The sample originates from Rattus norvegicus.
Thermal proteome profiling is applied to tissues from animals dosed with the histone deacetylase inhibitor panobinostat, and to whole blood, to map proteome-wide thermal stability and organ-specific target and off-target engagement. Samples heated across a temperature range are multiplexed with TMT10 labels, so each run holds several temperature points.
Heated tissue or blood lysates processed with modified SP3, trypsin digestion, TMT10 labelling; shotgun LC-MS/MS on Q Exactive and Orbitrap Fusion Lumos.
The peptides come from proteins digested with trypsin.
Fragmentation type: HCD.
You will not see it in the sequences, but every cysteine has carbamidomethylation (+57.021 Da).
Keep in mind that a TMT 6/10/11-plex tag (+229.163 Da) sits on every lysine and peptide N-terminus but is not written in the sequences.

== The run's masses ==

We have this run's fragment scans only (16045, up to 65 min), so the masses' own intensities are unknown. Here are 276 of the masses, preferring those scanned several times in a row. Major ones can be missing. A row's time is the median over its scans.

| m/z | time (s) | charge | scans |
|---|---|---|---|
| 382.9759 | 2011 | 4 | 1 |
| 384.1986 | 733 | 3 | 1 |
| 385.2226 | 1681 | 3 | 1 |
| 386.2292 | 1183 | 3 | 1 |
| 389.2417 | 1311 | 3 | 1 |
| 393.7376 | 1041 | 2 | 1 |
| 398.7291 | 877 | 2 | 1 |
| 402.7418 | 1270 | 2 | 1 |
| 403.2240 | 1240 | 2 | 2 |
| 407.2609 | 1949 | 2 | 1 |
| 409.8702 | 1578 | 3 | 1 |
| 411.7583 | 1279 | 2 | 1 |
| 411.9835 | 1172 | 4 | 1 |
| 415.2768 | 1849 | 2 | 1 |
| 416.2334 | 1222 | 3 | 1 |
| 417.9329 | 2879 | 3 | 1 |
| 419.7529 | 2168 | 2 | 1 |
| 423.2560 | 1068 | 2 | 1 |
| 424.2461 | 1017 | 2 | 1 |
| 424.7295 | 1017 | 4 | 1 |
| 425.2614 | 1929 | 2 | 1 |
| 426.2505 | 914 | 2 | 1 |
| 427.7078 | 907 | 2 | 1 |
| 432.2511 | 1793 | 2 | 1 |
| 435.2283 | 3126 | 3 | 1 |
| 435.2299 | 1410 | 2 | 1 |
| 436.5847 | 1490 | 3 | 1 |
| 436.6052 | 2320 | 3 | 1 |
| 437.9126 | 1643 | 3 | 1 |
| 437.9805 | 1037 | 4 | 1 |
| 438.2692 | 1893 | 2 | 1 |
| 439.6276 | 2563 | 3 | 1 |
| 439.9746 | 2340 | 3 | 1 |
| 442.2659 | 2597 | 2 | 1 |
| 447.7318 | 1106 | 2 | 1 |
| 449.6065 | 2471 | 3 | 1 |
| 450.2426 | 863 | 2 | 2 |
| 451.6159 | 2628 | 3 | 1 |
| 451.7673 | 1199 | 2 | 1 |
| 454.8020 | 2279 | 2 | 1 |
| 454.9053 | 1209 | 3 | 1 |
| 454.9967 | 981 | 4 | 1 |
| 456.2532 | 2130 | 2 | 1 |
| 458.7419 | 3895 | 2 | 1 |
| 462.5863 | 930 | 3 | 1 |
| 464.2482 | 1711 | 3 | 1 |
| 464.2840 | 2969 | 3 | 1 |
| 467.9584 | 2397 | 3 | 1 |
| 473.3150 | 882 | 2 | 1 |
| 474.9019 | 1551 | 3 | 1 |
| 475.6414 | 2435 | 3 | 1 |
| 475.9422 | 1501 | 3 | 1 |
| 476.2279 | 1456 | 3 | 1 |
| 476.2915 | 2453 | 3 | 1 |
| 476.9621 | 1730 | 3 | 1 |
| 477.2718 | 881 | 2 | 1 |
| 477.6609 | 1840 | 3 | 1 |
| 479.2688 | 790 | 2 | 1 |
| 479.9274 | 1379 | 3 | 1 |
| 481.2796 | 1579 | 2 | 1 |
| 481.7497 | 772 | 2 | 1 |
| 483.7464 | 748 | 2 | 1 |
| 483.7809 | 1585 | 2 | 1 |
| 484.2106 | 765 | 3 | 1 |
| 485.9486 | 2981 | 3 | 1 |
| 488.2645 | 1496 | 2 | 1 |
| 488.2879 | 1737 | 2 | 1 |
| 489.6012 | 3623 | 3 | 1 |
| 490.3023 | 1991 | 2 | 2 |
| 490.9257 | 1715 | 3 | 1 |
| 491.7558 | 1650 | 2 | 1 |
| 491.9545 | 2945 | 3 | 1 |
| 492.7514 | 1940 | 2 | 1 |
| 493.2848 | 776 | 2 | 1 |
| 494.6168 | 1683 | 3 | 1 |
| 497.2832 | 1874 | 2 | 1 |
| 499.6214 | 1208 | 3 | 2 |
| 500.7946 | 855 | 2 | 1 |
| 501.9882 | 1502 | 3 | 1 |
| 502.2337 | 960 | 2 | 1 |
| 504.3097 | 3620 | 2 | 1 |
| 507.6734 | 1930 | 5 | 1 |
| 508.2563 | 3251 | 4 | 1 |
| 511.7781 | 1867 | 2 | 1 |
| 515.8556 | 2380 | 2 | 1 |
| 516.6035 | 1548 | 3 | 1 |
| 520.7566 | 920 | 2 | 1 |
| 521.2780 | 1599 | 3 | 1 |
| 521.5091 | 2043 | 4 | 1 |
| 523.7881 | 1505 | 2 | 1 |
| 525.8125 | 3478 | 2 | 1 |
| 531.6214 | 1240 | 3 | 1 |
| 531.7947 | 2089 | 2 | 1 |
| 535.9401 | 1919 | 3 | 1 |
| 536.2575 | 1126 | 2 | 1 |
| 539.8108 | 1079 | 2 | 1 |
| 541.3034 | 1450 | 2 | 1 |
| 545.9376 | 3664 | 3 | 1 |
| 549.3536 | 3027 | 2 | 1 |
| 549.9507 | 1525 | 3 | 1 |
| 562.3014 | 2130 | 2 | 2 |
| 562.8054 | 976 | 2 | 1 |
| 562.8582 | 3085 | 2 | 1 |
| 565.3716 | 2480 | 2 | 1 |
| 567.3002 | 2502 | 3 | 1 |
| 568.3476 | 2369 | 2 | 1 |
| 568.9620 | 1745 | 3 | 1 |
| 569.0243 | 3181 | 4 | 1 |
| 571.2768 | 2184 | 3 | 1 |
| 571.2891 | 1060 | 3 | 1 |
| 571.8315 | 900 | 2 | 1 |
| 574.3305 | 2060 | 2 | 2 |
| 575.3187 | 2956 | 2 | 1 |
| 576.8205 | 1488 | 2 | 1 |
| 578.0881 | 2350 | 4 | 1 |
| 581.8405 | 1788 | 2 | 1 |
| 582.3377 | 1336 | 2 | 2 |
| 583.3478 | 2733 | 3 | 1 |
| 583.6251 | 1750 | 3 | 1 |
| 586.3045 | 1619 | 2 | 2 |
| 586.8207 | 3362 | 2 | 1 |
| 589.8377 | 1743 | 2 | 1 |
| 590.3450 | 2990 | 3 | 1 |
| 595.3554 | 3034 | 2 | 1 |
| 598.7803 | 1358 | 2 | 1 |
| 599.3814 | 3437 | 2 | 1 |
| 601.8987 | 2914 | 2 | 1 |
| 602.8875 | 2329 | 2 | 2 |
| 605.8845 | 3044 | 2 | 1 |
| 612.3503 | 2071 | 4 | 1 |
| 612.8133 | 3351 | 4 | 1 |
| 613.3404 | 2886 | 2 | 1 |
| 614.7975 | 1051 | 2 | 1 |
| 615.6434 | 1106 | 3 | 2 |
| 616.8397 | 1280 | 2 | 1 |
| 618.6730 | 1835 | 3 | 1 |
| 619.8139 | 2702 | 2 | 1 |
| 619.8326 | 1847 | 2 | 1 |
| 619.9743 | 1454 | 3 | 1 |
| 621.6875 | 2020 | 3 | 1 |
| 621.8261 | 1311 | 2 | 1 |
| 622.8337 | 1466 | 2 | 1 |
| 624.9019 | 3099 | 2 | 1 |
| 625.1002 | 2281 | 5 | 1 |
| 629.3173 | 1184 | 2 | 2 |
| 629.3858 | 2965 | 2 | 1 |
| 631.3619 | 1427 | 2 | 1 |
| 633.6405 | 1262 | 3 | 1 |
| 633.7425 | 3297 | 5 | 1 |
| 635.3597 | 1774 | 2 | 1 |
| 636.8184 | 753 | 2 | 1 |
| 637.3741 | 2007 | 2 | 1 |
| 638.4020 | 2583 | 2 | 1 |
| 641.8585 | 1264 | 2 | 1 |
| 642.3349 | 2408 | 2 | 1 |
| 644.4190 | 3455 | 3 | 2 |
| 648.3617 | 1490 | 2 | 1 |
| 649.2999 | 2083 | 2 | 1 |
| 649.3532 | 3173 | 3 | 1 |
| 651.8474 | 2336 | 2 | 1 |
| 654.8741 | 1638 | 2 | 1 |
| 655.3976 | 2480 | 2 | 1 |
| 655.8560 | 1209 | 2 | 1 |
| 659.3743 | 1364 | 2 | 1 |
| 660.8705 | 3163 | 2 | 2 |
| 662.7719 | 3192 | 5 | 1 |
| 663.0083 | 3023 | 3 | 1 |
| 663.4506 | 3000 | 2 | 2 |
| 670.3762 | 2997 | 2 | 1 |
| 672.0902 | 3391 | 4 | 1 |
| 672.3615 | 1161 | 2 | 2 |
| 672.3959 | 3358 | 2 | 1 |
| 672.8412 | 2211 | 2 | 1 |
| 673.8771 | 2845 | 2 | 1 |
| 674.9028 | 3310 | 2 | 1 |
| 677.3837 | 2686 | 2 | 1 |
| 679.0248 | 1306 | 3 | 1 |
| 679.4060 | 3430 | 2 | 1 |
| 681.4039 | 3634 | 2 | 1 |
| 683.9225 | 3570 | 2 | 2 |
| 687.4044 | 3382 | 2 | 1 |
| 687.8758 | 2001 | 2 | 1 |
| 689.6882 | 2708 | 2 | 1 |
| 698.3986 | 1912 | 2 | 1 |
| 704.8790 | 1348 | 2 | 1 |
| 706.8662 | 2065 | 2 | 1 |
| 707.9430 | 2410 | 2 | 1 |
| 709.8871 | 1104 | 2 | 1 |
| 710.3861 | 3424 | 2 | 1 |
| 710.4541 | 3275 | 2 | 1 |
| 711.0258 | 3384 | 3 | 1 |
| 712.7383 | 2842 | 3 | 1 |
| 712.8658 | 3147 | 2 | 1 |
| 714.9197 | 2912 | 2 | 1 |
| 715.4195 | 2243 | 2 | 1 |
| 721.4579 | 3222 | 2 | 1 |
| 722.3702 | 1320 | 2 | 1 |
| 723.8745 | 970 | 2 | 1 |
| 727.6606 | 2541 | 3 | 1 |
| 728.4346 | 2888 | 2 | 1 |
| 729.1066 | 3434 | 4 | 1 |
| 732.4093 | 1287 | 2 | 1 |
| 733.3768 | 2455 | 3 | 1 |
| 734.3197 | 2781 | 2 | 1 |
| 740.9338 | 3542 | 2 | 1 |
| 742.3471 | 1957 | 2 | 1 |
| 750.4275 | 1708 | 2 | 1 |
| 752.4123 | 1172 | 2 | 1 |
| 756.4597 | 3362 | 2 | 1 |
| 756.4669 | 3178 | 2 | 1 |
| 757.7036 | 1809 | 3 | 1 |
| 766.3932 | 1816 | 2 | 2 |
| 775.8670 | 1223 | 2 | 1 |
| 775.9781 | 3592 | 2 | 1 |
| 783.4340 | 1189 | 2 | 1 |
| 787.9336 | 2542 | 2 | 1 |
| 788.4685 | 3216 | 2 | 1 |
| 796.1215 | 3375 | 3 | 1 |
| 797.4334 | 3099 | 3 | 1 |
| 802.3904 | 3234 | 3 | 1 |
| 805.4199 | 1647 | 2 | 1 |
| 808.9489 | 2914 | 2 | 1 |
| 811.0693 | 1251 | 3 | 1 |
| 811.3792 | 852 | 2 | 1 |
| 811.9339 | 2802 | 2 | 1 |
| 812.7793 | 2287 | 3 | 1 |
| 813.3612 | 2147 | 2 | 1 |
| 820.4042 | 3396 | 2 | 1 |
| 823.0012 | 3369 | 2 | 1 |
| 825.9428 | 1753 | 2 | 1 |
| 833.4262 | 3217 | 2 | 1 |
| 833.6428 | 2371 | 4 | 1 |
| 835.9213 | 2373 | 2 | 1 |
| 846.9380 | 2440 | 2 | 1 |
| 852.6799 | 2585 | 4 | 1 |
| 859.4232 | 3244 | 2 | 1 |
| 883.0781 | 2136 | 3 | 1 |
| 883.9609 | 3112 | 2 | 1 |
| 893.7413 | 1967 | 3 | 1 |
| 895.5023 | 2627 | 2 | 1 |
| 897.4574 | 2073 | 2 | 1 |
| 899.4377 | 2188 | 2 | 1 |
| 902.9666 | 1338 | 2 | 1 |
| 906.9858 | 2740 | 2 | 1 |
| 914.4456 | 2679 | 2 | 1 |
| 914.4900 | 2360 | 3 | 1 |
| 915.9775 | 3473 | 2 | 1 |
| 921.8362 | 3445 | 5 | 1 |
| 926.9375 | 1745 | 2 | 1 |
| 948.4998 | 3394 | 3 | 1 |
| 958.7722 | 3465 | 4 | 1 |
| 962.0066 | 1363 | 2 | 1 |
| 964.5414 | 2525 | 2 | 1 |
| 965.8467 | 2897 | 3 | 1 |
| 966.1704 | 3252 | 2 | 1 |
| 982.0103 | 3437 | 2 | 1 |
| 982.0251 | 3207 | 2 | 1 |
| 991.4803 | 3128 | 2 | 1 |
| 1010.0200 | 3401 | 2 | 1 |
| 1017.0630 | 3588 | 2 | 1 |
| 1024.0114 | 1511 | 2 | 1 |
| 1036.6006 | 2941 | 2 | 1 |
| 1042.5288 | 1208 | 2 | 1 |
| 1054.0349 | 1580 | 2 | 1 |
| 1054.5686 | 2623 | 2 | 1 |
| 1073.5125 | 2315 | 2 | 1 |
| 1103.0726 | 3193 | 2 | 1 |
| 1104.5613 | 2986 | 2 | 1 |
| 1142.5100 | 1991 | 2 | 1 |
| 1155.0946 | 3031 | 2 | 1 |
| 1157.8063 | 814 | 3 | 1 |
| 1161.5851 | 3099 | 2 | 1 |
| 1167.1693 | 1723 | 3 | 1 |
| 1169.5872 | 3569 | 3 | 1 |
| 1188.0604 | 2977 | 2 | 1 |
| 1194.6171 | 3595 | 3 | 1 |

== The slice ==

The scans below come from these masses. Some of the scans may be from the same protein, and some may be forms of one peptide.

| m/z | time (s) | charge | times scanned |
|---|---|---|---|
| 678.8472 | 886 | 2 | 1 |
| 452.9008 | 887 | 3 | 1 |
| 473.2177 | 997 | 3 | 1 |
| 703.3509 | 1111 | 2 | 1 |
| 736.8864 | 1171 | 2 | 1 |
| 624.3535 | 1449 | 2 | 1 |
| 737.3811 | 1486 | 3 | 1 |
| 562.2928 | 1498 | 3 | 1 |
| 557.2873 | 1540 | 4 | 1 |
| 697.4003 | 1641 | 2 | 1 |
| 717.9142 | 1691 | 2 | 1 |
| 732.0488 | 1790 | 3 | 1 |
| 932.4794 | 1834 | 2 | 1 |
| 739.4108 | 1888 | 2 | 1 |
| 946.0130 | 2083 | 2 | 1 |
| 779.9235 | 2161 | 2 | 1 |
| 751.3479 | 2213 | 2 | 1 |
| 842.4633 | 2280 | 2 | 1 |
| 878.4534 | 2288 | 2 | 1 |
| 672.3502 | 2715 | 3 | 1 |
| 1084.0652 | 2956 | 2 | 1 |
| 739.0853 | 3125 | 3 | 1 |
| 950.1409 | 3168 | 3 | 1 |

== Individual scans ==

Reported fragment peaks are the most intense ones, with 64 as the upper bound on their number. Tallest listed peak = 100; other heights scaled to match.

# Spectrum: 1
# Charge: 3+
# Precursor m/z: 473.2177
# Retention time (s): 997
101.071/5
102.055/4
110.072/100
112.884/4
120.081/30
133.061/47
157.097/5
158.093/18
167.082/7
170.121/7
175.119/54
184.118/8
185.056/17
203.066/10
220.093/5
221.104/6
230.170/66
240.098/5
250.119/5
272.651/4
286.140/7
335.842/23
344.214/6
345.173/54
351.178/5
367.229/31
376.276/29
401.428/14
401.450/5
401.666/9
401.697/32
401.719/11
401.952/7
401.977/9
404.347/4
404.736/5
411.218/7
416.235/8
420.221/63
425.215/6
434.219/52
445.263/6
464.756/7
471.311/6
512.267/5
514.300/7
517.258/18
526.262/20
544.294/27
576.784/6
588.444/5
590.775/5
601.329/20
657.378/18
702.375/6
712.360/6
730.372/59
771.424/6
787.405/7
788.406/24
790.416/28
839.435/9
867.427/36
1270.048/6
Shortlist:
  HFSEHPSM[Oxidation]SN	very strong
Peak assignments: Imm-E 102.055; Imm-H 110.072; Imm-F 120.081; y1 133.061; b1++ 184.118; y2-NH3 203.066; y2 220.093; cleaved tag 230.170; b1 367.229; b5-H2O++ 425.215; b5++ 434.219; b2 514.300; b7-H2O++ 517.258; b7++ 526.262; b8-H2O++ 590.775; b3 601.329; a4 702.375; b4-H2O 712.360; b4 730.372; a5 839.435; b5 867.427

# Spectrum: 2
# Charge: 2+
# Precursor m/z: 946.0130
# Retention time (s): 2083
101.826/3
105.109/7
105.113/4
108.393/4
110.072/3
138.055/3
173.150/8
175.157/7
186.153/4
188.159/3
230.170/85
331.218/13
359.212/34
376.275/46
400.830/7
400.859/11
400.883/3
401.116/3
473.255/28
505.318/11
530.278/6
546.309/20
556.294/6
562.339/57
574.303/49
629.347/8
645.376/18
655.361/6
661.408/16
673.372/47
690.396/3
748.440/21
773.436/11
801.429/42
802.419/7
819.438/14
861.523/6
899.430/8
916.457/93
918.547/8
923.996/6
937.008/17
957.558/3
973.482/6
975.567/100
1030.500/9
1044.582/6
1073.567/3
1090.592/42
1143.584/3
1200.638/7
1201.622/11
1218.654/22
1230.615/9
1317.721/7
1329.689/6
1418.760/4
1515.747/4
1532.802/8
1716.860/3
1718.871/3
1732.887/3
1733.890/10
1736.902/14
Shortlist:
  ENTVQN[Deamidated]GGLSVGEK	very strong
Peak assignments: cleaved tag 230.170; a1 331.218; b1 359.212; y1 376.275; b2 473.255; y2 505.318; a3 546.309; b3-H2O 556.294; y3 562.339; b3 574.303; a4 645.376; b4-H2O 655.361; y4 661.408; b4 673.372; y5 748.440; a5 773.436; b5 801.429; y6 861.523; b6-NH3 899.430; b6 916.457; y7 918.547; precursor-H2O++ 937.008; y8-H2O 957.558; b7 973.482; y8 975.567; b8 1030.500; y9-NH3 1073.567; y9 1090.592; b9 1143.584; y10-H2O 1200.638; y10-NH3 1201.622; y10 1218.654; b10 1230.615; y11 1317.721; b11 1329.689; y12 1418.760; b13 1515.747; y13 1532.802

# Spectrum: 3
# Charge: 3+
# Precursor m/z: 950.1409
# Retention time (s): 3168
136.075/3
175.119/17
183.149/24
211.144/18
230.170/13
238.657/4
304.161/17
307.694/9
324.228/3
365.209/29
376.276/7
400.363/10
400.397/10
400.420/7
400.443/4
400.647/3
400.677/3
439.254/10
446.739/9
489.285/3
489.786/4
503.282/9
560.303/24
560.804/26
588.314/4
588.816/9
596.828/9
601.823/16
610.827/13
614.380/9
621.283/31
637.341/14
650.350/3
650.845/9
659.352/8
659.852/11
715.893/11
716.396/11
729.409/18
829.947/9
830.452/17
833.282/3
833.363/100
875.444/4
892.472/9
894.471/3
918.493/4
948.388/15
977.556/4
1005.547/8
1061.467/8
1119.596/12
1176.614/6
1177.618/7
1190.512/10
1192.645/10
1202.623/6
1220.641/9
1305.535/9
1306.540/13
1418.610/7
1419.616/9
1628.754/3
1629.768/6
Shortlist:
  RLDDYLNTPLLDEIDPDSTEER	very strong
Peak assignments: Imm-Y 136.075; y1 175.119; int(PL-CO) 183.149; int(PL) 211.144; cleaved tag 230.170; y2 304.161; b3++ 307.694; int(PLL) 324.228; b4++ 365.209; int(PLLD) 439.254; b5++ 446.739; b6++ 503.282; b7++ 560.303; b7++ isotope 560.804; b8-H2O++ 601.823; b8++ 610.827; b3 614.380; y5 621.283; b9-H2O++ 650.350; b9-NH3++ 650.845; b9++ 659.352; b9++ isotope 659.852; b10++ 715.893; b10++ isotope 716.396; b4 729.409; b12++ 829.947; b12++ isotope 830.452; y7 833.363; b5-NH3 875.444; b5 892.472; b13++ 894.471; y8 948.388; a6 977.556; b6 1005.547; y9 1061.467; b7 1119.596; y10 1190.512; a8 1192.645; b8-H2O 1202.623; b8 1220.641; y11 1305.535; y11 isotope 1306.540; y12 1418.610; y12 isotope 1419.616; y14 1628.754; y14 isotope 1629.768

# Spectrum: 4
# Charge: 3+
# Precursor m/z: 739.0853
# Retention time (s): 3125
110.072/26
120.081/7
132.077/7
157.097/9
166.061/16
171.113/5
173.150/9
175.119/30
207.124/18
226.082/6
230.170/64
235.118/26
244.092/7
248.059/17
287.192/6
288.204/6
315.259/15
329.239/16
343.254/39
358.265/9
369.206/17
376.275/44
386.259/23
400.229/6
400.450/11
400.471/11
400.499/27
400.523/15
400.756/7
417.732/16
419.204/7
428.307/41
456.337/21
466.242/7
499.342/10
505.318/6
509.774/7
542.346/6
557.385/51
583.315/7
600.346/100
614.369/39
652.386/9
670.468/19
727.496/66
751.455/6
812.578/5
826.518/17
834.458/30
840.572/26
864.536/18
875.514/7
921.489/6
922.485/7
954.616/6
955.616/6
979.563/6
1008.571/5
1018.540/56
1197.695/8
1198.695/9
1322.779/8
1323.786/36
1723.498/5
Shortlist:
  ILTLGLNQDPSPHPNTLR	very strong
Peak assignments: Imm-H 110.072; int(LG) 171.113; y1 175.119; int(PH-CO) 207.124; cleaved tag 230.170; int(PH) 235.118; int(QD) 244.092; y2 288.204; a1 315.259; b1 343.254; y6++ 369.206; y7++ 417.732; int(PSPH) 419.204; b2 456.337; y9++ 509.774; b3 557.385; y5-NH3 583.315; y5 600.346; b4 670.468; b5 727.496; a6 812.578; y7 834.458; b6 840.572; y8 921.489; b7 954.616; b7 isotope 955.616; y9 1018.540; b9 1197.695; b9 isotope 1198.695
Probably mixed in: GVIDLVFEK/2 at m/z 739.46, with y1 376.275; b2 386.259; b3 499.342; y2 505.318; b4 614.369; y3 652.386; y4 751.455; b6 826.518; y5 864.536; y6 979.563

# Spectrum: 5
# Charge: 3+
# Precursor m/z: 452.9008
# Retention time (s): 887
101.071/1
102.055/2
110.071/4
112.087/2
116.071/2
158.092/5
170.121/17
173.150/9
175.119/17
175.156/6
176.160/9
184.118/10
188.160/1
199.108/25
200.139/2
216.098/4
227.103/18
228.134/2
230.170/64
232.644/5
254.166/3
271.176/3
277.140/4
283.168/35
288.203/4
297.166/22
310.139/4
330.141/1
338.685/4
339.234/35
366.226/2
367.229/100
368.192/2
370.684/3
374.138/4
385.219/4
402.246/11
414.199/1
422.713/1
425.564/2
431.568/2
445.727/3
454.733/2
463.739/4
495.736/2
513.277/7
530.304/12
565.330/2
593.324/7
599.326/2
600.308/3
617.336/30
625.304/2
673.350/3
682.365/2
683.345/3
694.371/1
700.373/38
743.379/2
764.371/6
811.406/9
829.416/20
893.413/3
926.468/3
Shortlist:
  HPEM[Oxidation]SQNLR	very strong
Peak assignments: Imm-Q 101.071; Imm-E 102.055; Imm-H 110.071; Imm-R-NH3 112.087; y1-NH3 158.092; y1 175.119; b1++ 184.118; int(PE-CO) 199.108; int(NL-CO) 200.139; int(SQ) 216.098; int(PE) 227.103; int(NL) 228.134; cleaved tag 230.170; b2++ 232.644; y2-NH3 271.176; y2 288.203; b3++ 297.166; int(SQN) 330.141; a1 339.234; b1 367.229; b4++ 370.684; int(PEM[Oxidation]) 374.138; y3-NH3 385.219; y3 402.246; b5++ 414.199; precursor-CH4SO+++ 431.568; y8-CH4SO++ 463.739; y8++ 495.736; y4-NH3 513.277; y4 530.304; a3 565.330; b3 593.324; y5-H2O 599.326; y5-NH3 600.308; y5 617.336; y6-CH4SO 700.373; y6 764.371; y7-CH4SO 829.416; y7 893.413; y8-CH4SO 926.468

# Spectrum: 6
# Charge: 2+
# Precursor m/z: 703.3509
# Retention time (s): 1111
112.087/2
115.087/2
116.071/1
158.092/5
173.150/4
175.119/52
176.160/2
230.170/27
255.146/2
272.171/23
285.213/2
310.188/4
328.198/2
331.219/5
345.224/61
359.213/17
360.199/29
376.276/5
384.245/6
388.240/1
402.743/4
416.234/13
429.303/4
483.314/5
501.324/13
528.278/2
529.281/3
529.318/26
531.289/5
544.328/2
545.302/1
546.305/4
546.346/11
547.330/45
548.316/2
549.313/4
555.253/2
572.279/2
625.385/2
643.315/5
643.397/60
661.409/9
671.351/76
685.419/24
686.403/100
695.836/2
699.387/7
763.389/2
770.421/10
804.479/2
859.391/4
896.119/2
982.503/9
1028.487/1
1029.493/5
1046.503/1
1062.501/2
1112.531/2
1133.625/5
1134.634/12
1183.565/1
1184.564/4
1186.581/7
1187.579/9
Shortlist:
  M[Oxidation]AVSEAPDGQR	strong
Peak assignments: Imm-R-NH3 112.087; y1-NH3 158.092; y1 175.119; cleaved tag 230.170; y3 360.199; b2-CH4SO 384.245; b3-CH4SO 483.314; y5-NH3 555.253; y5 572.279; y6 643.315; precursor-CH4SO++ 671.351; b5-CH4SO 699.387; b5 763.389; b6-CH4SO 770.421; y8 859.391; b8-CH4SO 982.503; b8-H2O 1028.487; y10 1029.493; b8 1046.503

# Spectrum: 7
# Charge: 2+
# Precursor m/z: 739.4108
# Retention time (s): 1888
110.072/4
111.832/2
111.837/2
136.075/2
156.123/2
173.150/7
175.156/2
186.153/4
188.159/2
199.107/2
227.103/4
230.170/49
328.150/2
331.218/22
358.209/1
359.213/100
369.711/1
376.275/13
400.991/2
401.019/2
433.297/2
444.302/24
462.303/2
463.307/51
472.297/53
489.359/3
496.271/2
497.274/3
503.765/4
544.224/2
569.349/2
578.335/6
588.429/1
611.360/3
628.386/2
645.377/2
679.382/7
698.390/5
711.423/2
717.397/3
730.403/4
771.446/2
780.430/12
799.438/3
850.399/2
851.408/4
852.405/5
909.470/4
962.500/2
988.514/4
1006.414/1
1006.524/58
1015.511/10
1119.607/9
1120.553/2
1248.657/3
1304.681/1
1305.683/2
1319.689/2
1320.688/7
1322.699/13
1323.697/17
Shortlist:
  EIPETTDSK	very strong
Peak assignments: int(PE-CO) 199.107; int(PE) 227.103; cleaved tag 230.170; int(PET) 328.150; a1 331.218; b1 359.213; y1 376.275; a2 444.302; y2 463.307; b2 472.297; y7++ 503.765; int(PETTD) 544.224; b3 569.349; y3 578.335; y4 679.382; b4 698.390; precursor-H2O++ 730.403; a5 771.446; y5 780.430; b5 799.438; y6 909.470; y7-H2O 988.514; y7 1006.524; b7 1015.511; y8 1119.607

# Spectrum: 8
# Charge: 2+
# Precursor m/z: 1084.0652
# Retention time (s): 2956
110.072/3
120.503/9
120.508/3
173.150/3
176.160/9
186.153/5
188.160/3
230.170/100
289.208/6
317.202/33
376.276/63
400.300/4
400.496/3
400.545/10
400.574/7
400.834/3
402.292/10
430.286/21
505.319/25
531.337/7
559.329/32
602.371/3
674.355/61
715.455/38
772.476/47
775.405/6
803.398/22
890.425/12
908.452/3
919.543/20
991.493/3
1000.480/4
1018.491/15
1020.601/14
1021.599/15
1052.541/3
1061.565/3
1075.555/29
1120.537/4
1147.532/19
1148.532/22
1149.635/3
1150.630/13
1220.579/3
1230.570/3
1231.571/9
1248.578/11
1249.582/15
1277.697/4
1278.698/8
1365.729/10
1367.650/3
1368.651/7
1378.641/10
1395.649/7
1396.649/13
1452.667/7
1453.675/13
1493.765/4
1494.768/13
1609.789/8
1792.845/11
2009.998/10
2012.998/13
Shortlist:
  SLEDESQETFGPLEK	very strong
Peak assignments: cleaved tag 230.170; a1 289.208; b1 317.202; y1 376.276; a2 402.292; b2 430.286; y2 505.319; a3 531.337; b3 559.329; b4 674.355; y4 715.455; y5 772.476; a5 775.405; b5 803.398; b6 890.425; y6 919.543; b7-H2O 1000.480; b7 1018.491; y7 1020.601; y7 isotope 1021.599; precursor-NH3++ 1075.555; b8 1147.532; b8 isotope 1148.532; y8 1149.635; a9 1220.579; b9-H2O 1230.570; b9 1248.578; b9 isotope 1249.582; y9 1277.697; a10 1367.650; b10 1395.649; b10 isotope 1396.649; b11 1452.667; y11 1493.765

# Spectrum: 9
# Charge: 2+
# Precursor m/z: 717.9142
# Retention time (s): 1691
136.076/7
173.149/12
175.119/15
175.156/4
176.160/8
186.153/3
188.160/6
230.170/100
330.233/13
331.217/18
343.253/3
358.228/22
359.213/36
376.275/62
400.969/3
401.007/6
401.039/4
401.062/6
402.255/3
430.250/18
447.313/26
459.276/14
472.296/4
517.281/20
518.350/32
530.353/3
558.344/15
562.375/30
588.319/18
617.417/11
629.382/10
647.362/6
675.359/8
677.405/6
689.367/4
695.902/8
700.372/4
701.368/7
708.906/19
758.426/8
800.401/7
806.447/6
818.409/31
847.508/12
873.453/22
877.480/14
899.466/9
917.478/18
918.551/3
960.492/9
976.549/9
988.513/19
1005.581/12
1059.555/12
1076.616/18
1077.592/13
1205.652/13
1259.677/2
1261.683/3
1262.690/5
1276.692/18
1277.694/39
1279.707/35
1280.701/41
Shortlist:
  QTVAEDSVK	very strong
Peak assignments: cleaved tag 230.170; a1 330.233; b1 358.228; y1 376.275; b2 459.276; a3 530.353; b3 558.344; y3 562.375; b4 629.382; y4 677.405; precursor-H2O++ 708.906; b5 758.426; y5 806.447; b6 873.453; y6 877.480; b7 960.492; y7 976.549; b8 1059.555; y8 1077.592
Probably mixed in: EASAETVAAK/2 at m/z 717.91, with b2 430.250; y2 447.313; b3 517.281; y3 518.350; b4 588.319; y4 617.417; b6 818.409; y6 847.508; b7 917.478; b8 988.513; y8 1005.581; y9 1076.616

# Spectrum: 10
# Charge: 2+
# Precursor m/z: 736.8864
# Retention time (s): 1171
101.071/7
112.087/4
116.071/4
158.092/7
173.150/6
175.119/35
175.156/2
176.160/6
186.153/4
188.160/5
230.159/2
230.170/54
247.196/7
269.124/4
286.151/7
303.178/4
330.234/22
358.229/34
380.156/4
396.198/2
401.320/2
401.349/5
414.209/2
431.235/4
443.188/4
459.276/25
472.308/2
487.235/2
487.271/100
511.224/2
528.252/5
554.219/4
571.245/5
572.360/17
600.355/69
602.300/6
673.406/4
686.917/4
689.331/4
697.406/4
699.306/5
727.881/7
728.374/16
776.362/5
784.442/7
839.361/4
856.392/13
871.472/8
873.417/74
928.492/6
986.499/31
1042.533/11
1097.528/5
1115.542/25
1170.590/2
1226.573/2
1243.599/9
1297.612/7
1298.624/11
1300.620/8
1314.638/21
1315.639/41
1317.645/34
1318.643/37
Shortlist:
  QELPSSGNQQR	very strong
Peak assignments: Imm-Q 101.071; Imm-R-NH3 112.087; y1-NH3 158.092; y1 175.119; cleaved tag 230.170; y2-NH3 286.151; y2 303.178; a1 330.234; b1 358.229; y3-NH3 414.209; y3 431.235; int(PSSGN) 443.188; a2 459.276; b2 487.271; y4-NH3 528.252; int(PSSGNQ) 571.245; a3 572.360; b3 600.355; y5 602.300; y6 689.331; b4 697.406; precursor-H2O++ 727.881; precursor-NH3++ 728.374; y7 776.362; b5 784.442; y8-NH3 856.392; b6 871.472; y8 873.417; b7 928.492; y9 986.499; b8 1042.533; y10-H2O 1097.528; y10 1115.542; b9 1170.590

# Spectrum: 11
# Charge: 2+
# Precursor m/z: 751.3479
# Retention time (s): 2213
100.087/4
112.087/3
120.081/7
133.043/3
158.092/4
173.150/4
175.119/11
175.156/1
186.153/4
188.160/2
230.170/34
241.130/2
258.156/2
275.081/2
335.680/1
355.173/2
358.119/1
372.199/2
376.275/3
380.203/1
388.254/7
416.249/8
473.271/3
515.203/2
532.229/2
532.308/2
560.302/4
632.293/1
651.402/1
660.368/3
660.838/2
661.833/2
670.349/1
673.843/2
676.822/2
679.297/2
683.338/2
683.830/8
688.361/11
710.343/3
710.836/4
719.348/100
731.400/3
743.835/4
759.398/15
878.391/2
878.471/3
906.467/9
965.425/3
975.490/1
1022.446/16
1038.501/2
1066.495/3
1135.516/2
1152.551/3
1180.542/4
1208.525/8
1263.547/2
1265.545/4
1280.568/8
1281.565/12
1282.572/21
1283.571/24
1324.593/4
Shortlist:
  WGSQAFCNM[Oxidation]R	very strong
Peak assignments: Imm-R-NH3 112.087; Imm-F 120.081; Imm-C(cam) 133.043; y1-NH3 158.092; y1 175.119; cleaved tag 230.170; y2-CH4SO 258.156; y3-CH4SO 372.199; a1 388.254; b1 416.249; b2 473.271; y4-CH4SO 532.229; a3 532.308; b3 560.302; a4 660.368; b4-H2O 670.349; y5-CH4SO 679.297; b4 688.361; precursor-CH4SO++ 719.348; a5 731.400; b5 759.398; y7-CH4SO 878.391; a6 878.471; b6 906.467; y8-CH4SO 965.425; y9-CH4SO 1022.446; a7 1038.501; b7 1066.495; a8 1152.551; b8 1180.542

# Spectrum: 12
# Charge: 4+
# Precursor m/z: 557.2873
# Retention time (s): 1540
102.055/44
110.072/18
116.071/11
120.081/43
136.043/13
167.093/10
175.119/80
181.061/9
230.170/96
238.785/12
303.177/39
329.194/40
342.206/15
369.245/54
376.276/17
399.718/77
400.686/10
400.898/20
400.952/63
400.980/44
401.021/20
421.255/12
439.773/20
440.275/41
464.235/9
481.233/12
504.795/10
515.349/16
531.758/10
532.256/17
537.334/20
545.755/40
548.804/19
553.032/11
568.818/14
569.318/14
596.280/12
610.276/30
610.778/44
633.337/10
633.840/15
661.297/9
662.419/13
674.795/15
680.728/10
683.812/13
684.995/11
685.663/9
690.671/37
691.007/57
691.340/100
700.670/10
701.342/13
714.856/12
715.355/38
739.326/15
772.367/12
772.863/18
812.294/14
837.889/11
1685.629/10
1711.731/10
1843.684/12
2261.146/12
Shortlist:
  RPAEDM[Dioxidation]EEEQAFKR	strong
Peak assignments: Imm-E 102.055; Imm-F 120.081; y1 175.119; cleaved tag 230.170; b4++ 342.206; b5++ 399.718; y5++ 439.773; b6++ 481.233; y2-NH3 515.349; b3-NH3 537.334; b7++ 545.755; precursor-NH3++++ 553.032; y7++ 568.818; y7++ isotope 569.318; b8++ 610.276; b8++ isotope 610.778; y8++ 633.337; y3-NH3 662.419; b9++ 674.795; y9++ 714.856; y10++ 772.367; y10++ isotope 772.863

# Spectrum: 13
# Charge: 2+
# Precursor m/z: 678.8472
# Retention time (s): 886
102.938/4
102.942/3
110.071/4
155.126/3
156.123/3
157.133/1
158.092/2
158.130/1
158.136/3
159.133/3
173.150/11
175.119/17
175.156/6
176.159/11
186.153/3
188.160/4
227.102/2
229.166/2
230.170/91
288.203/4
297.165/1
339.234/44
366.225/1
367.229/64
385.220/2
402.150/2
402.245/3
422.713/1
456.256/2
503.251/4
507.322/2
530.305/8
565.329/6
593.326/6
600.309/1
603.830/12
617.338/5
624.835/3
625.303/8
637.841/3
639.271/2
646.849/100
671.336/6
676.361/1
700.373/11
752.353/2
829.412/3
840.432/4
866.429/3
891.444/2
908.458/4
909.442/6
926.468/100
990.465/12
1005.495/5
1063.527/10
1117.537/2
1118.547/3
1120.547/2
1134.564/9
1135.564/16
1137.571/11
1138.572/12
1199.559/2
Same neutral mass as scan 5, in a different charge state and at about the same time. Shared peaks include scan 5's b1, b3, y1, y2, y3, y4 and y5.
Shortlist:
  HPEM[Oxidation]SQNLR	very strong
Peak assignments: Imm-H 110.071; y1-NH3 158.092; y1 175.119; cleaved tag 230.170; y2 288.203; a1 339.234; b1 367.229; y3-NH3 385.220; y3 402.245; y4 530.305; a3 565.329; b3 593.326; y5-NH3 600.309; y5 617.338; precursor-CH4SO++ 646.849; b4-CH4SO 676.361; y6-CH4SO 700.373; y7-CH4SO 829.412; y8-CH4SO 926.468; y8 990.465; b7-CH4SO 1005.495

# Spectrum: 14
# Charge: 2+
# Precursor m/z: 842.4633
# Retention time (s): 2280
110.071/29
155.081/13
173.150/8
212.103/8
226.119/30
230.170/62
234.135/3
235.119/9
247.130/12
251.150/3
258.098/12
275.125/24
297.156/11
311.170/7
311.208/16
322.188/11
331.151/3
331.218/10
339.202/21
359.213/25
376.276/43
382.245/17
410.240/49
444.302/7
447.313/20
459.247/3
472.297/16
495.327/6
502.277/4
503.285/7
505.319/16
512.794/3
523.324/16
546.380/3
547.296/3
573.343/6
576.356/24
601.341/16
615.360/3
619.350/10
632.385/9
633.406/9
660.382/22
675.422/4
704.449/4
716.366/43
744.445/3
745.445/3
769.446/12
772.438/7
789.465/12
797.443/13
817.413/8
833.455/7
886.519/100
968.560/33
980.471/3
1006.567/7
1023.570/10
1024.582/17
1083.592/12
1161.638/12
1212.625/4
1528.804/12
Shortlist:
  EIEN[Deamidated]TYASVAK	very strong
Peak assignments: cleaved tag 230.170; a1 331.218; b1 359.213; y1 376.276; a2 444.302; y2 447.313; b2 472.297; y3 546.380; a3 573.343; b3 601.341; y4 633.406; y5 704.449; b4 716.366; b5 817.413; precursor-H2O++ 833.455; y7 968.560; b6 980.471; y8 1083.592; y9 1212.625

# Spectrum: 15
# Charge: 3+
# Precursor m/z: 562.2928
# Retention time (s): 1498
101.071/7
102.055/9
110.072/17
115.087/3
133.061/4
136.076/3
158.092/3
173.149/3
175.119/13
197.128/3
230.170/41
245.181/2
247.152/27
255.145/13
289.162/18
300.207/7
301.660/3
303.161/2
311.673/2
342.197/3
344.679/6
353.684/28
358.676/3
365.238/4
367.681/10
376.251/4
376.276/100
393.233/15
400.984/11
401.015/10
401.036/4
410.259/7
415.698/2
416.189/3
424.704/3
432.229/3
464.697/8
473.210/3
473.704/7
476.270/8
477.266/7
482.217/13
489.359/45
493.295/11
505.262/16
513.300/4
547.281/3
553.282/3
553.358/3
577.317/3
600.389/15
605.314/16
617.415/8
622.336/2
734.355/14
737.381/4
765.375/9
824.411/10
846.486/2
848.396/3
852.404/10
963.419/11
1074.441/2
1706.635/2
Shortlist:
  VM[Oxidation]EENNIVHQAR	strong
Peak assignments: Imm-Q 101.071; Imm-E 102.055; Imm-H 110.072; y1-NH3 158.092; y1 175.119; cleaved tag 230.170; b2 476.270; a3 577.317; b3 605.314; b4 734.355; b5 848.396

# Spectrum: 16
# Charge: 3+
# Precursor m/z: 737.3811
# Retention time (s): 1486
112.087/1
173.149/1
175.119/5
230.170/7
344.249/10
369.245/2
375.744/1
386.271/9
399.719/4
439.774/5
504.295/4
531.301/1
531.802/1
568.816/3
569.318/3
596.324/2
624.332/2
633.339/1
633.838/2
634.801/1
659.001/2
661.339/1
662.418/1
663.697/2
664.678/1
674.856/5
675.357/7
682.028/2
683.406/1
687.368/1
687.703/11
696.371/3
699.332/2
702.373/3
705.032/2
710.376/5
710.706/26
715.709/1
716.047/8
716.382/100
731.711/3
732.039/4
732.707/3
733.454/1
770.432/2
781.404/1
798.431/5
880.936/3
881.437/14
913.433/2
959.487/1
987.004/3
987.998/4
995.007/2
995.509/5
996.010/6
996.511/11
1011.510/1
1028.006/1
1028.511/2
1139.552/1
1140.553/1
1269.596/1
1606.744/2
Relative to scan 12, this peptide measures about 16.00 Da lighter. Shared peaks include scan 12's b5++, y1, y5++, y7++ and y8++.
Shortlist:
  RPAEDM[Oxidation]EEEQAFKR	strong
Peak assignments: Imm-R-NH3 112.087; y1 175.119; cleaved tag 230.170; y4++ 375.744; b1 386.271; b5++ 399.719; y5++ 439.774; y6++ 504.295; y7++ 568.816; y7++ isotope 569.318; y8-H2O++ 624.332; y8++ 633.339; y8++ isotope 633.838; y3-NH3 662.418; b4 683.406; precursor-CH4SO+++ 716.047; precursor-NH3+++ 731.711; precursor-NH3+++ isotope 732.039; y4-NH3 733.454; a5 770.432; b5-NH3 781.404; b5 798.431; b8-CH4SO 1139.552; b8-CH4SO isotope 1140.553

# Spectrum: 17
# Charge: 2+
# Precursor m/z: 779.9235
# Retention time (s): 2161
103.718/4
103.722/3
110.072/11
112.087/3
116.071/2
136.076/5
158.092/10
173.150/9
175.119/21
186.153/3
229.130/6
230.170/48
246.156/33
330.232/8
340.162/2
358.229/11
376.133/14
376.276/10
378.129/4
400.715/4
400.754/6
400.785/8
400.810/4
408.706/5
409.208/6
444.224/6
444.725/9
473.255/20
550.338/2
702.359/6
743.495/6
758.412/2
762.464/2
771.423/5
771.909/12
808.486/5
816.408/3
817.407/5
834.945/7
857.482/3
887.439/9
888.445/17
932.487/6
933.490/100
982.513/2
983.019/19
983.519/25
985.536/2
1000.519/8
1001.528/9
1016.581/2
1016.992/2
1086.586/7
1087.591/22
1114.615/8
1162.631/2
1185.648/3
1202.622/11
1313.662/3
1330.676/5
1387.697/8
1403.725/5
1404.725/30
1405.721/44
Shortlist:
  QDTQNALLAEAR	very strong
Peak assignments: Imm-R-NH3 112.087; y1-NH3 158.092; y1 175.119; y2-NH3 229.130; cleaved tag 230.170; y2 246.156; a1 330.232; b1 358.229; b2 473.255; b4 702.359; b5 816.408; y8 857.482; b6 887.439; b7-H2O 982.513; y9 985.536; b7 1000.519; b7 isotope 1001.528; y10 1086.586

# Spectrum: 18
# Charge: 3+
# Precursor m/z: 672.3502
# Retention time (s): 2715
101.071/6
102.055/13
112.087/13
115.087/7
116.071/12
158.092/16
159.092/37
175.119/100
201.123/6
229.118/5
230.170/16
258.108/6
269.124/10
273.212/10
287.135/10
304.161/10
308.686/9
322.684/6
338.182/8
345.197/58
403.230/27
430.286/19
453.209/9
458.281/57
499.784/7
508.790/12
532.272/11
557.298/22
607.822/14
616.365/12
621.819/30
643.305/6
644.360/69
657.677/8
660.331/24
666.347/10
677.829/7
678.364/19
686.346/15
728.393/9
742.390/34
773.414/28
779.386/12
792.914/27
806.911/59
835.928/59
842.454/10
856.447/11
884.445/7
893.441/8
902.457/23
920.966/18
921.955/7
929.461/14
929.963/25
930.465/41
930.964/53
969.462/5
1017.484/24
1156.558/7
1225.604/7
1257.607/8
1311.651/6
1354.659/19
Shortlist:
  DIWPTRDEIQEVER	very strong
Peak assignments: Imm-Q 101.071; Imm-E 102.055; Imm-R-NH3 112.087; y1-NH3 158.092; Imm-W 159.092; y1 175.119; int(EV-CO) 201.123; int(EV) 229.118; cleaved tag 230.170; int(QE) 258.108; y2-NH3 287.135; y2 304.161; b1 345.197; y3 403.230; a2 430.286; b2 458.281; b6++ 499.784; y4 532.272; b7++ 557.298; a3 616.365; b8++ 621.819; y5-NH3 643.305; b3 644.360; y5 660.331; precursor-H2O+++ 666.347; y11-NH3++ 677.829; b9++ 678.364; y11++ 686.346; b10++ 742.390; y6 773.414; y12++ 779.386; b11++ 806.911; y13++ 835.928; b5 842.454; b12++ 856.447; y7-H2O 884.445; y7 902.457; b13++ 920.966; y8 1017.484; y9-NH3 1156.558; b8-NH3 1225.604; y10-NH3 1257.607; y11-NH3 1354.659

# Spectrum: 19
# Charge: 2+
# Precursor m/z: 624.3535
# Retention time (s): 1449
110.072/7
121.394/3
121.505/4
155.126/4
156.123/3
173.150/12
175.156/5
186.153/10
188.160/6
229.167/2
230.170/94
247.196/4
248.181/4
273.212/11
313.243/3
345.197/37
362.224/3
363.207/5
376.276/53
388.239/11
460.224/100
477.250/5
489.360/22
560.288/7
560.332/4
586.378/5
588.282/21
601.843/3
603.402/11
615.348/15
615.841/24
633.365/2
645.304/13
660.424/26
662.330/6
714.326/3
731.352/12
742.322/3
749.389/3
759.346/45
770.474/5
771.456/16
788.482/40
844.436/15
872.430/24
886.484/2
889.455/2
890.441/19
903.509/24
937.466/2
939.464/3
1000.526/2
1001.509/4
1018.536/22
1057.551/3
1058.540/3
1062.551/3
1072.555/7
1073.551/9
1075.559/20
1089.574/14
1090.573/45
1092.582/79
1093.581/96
Shortlist:
  DDQGNLK	very strong
Peak assignments: cleaved tag 230.170; b1 345.197; y1 376.276; b2 460.224; y2 489.360; a3 560.288; y3-NH3 586.378; b3 588.282; y3 603.402; precursor-H2O++ 615.348; precursor-NH3++ 615.841; b4 645.304; y4 660.424; a5 731.352; b5-NH3 742.322; b5 759.346; y5-NH3 771.456; y5 788.482; a6 844.436; b6 872.430; y6-NH3 886.484; y6 903.509

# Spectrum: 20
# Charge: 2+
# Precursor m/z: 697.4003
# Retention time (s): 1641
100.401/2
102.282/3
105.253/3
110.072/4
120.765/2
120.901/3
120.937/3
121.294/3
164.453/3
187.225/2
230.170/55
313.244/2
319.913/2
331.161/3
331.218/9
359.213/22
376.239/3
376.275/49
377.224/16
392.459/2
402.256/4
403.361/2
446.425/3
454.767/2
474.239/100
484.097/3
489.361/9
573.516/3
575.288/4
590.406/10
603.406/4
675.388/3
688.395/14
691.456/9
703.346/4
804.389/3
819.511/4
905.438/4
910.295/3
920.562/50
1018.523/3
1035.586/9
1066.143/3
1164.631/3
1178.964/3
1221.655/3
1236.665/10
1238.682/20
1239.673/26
Shortlist:
  EN[Deamidated]TQTTIK	very strong
Peak assignments: cleaved tag 230.170; int(TQT) 331.161; a1 331.218; b1 359.213; y1 376.275; b2 474.239; y2 489.361; b3 575.288; y3 590.406; precursor-H2O++ 688.395; y4 691.456; b4 703.346; b5 804.389; y5 819.511; b6 905.438; y6 920.562; b7 1018.523; y7 1035.586

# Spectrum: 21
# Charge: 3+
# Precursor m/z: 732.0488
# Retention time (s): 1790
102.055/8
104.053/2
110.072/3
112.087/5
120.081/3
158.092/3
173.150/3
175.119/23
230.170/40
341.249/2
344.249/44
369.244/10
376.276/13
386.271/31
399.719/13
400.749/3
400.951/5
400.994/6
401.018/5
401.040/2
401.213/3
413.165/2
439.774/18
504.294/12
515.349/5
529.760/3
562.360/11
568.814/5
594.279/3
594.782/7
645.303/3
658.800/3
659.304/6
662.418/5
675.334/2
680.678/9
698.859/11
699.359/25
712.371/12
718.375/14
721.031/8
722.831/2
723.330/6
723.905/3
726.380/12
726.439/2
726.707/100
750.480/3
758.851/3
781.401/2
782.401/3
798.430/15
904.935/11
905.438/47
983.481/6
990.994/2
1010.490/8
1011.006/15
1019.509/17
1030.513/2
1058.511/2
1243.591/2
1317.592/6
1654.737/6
Relative to scan 16, the neutral mass is about 16.00 Da lighter. The peaks in common include scan 16's b1, b5, b5++, y1, y5++, y6++ and y7++.
Shortlist:
  RPAEDMEEEQAFKR	very strong
Peak assignments: Imm-E 102.055; Imm-M 104.053; Imm-R-NH3 112.087; Imm-F 120.081; y1-NH3 158.092; y1 175.119; cleaved tag 230.170; b1 386.271; b5++ 399.719; int(PAED) 413.165; y5++ 439.774; y6++ 504.294; y2-NH3 515.349; b7++ 529.760; y7++ 568.814; b8++ 594.279; b9++ 658.800; y3-NH3 662.418; y9++ 698.859; b10++ 722.831; precursor-NH3+++ 726.380; y4 750.480; b5-NH3 781.401; b5 798.430; y13++ 904.935; a7 1030.513; b7 1058.511

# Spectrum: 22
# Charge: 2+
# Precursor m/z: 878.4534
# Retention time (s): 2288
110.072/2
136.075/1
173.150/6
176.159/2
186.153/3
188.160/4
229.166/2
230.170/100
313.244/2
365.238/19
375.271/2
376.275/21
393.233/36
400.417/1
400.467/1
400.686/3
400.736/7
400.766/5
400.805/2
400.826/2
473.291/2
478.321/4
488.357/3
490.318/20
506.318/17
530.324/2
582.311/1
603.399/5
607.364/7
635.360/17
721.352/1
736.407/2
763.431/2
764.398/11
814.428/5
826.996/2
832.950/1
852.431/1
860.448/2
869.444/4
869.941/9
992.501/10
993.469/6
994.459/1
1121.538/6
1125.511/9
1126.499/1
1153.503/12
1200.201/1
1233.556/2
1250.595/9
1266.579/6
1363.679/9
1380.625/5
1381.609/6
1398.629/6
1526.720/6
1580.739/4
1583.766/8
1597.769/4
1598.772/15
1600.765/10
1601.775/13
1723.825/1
Shortlist:
  YLEEDNCINK	very strong
Peak assignments: Imm-Y 136.075; cleaved tag 230.170; a1 365.238; y1 376.275; b1 393.233; y2-NH3 473.291; a2 478.321; y2 490.318; b2 506.318; y3 603.399; a3 607.364; b3 635.360; a4 736.407; y4 763.431; b4 764.398; y5-NH3 860.448; precursor-H2O++ 869.444; precursor-NH3++ 869.941; y6 992.501; b6 993.469; y7 1121.538; a7 1125.511; b7 1153.503; y8-NH3 1233.556; y8 1250.595; b8 1266.579; y9 1363.679; b9 1380.625

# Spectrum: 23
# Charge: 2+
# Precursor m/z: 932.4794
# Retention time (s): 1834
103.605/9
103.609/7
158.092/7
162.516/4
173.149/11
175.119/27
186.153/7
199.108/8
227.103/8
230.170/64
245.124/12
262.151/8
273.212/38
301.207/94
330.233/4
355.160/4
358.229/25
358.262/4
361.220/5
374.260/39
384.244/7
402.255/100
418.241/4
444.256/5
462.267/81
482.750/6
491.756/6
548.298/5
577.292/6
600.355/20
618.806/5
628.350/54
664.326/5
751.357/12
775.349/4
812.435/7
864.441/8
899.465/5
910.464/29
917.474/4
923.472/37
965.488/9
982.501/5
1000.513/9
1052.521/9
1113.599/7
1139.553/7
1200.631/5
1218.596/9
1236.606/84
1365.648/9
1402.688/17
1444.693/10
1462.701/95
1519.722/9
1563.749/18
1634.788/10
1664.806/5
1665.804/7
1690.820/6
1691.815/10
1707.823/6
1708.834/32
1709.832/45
Shortlist:
  ATPEPSSTLSSDTVSR	very strong
Peak assignments: y1-NH3 158.092; y1 175.119; int(TP) 199.108; int(PE) 227.103; cleaved tag 230.170; y2-NH3 245.124; y2 262.151; a1 273.212; b1 301.207; y3 361.220; a2 374.260; b2-H2O 384.244; b2 402.255; y4-H2O 444.256; y4 462.267; y5 577.292; a4 600.355; y12++ 618.806; b4 628.350; y6 664.326; y7 751.357; b6 812.435; y8 864.441; b7 899.465; precursor-H2O++ 923.472; y9 965.488; b8-H2O 982.501; b8 1000.513; y10 1052.521; b9 1113.599; y11 1139.553; b10 1200.631; y12-H2O 1218.596; y12 1236.606; y13 1365.648; b12 1402.688; y14-H2O 1444.693; y14 1462.701; y15 1563.749

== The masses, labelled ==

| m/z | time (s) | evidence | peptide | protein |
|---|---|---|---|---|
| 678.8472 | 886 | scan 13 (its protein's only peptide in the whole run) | HPEM[Oxidation]SQNLR | Cd300a (rests on one peptide) |
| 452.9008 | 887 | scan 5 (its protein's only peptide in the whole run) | HPEM[Oxidation]SQNLR | Cd300a (rests on one peptide) |
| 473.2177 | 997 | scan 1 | HFSEHPSM[Oxidation]SN | Htatsf1 |
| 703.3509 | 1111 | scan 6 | M[Oxidation]AVSEAPDGQR | Osbpl7 |
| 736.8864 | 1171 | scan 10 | QELPSSGNQQR | Nes |
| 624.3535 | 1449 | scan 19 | DDQGNLK | Htatsf1 |
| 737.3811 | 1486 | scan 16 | RPAEDM[Oxidation]EEEQAFKR | Hnrnpk |
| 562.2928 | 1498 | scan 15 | VM[Oxidation]EENNIVHQAR | Osbpl7 |
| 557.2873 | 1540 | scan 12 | RPAEDM[Dioxidation]EEEQAFKR | Hnrnpk |
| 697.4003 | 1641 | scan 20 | EN[Deamidated]TQTTIK | Hnrnpk |
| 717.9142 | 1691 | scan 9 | QTVAEDSVK | Zfyve16 |
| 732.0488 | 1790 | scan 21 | RPAEDMEEEQAFKR | Hnrnpk |
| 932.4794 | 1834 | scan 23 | ATPEPSSTLSSDTVSR | Coro1a |
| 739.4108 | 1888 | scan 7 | EIPETTDSK | Htatsf1 |
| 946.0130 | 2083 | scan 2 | ENTVQN[Deamidated]GGLSVGEK | Zfyve16 |
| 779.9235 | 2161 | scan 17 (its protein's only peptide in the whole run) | QDTQNALLAEAR | Prkdc (rests on one peptide) |
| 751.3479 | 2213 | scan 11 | WGSQAFCNM[Oxidation]R | Aco1 |
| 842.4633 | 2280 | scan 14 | EIEN[Deamidated]TYASVAK | Clic2 |
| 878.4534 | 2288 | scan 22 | YLEEDNCINK | Nes |
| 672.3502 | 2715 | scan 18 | DIWPTRDEIQEVER | Aco1 |
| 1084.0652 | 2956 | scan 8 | SLEDESQETFGPLEK | Nes |
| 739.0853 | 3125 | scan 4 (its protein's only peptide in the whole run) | ILTLGLNQDPSPHPNTLR | Rbsn (rests on one peptide) |
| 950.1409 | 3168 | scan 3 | RLDDYLNTPLLDEIDPDSTEER | Clic2 |

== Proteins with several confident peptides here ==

- Scans 1, 7 and 19: 3 peptides of 17S U2 SnRNP complex component HTATSF1 (Htatsf1, A6KSQ2). These scans cover residues 104-112, 175-181 and 401-410 of its 776 residues.
- Scans 2 and 9: 2 peptides of Zinc finger FYVE domain-containing protein 16 (Zfyve16, D4ADF6). These scans cover residues 351-359 and 608-621 of its 1547 residues.
- Scans 3 and 14: 2 peptides of Chloride intracellular channel protein 2 (Clic2, Q5M883). These scans cover residues 145-166 and 234-244 of its 245 residues.
- Scans 6 and 15: 2 peptides of Oxysterol-binding protein (Osbpl7, A0ABK0L2K0). These scans cover residues 335-345 and 788-799 of its 837 residues.
- Scans 8, 10 and 22: 3 peptides of Nestin (Nes, P21263). These scans cover residues 938-947, 1049-1063 and 1253-1263 of its 1893 residues.
- Scans 11 and 18: 2 peptides of Cytoplasmic aconitate hydratase (Aco1, Q63270). These scans cover residues 159-168 and 588-601 of its 889 residues.
- Scans 12, 16, 20 and 21: 2 peptides of Heterogeneous nuclear ribonucleoprotein K (Hnrnpk, P61980). These scans cover residues 22-35 and 172-179 of its 463 residues.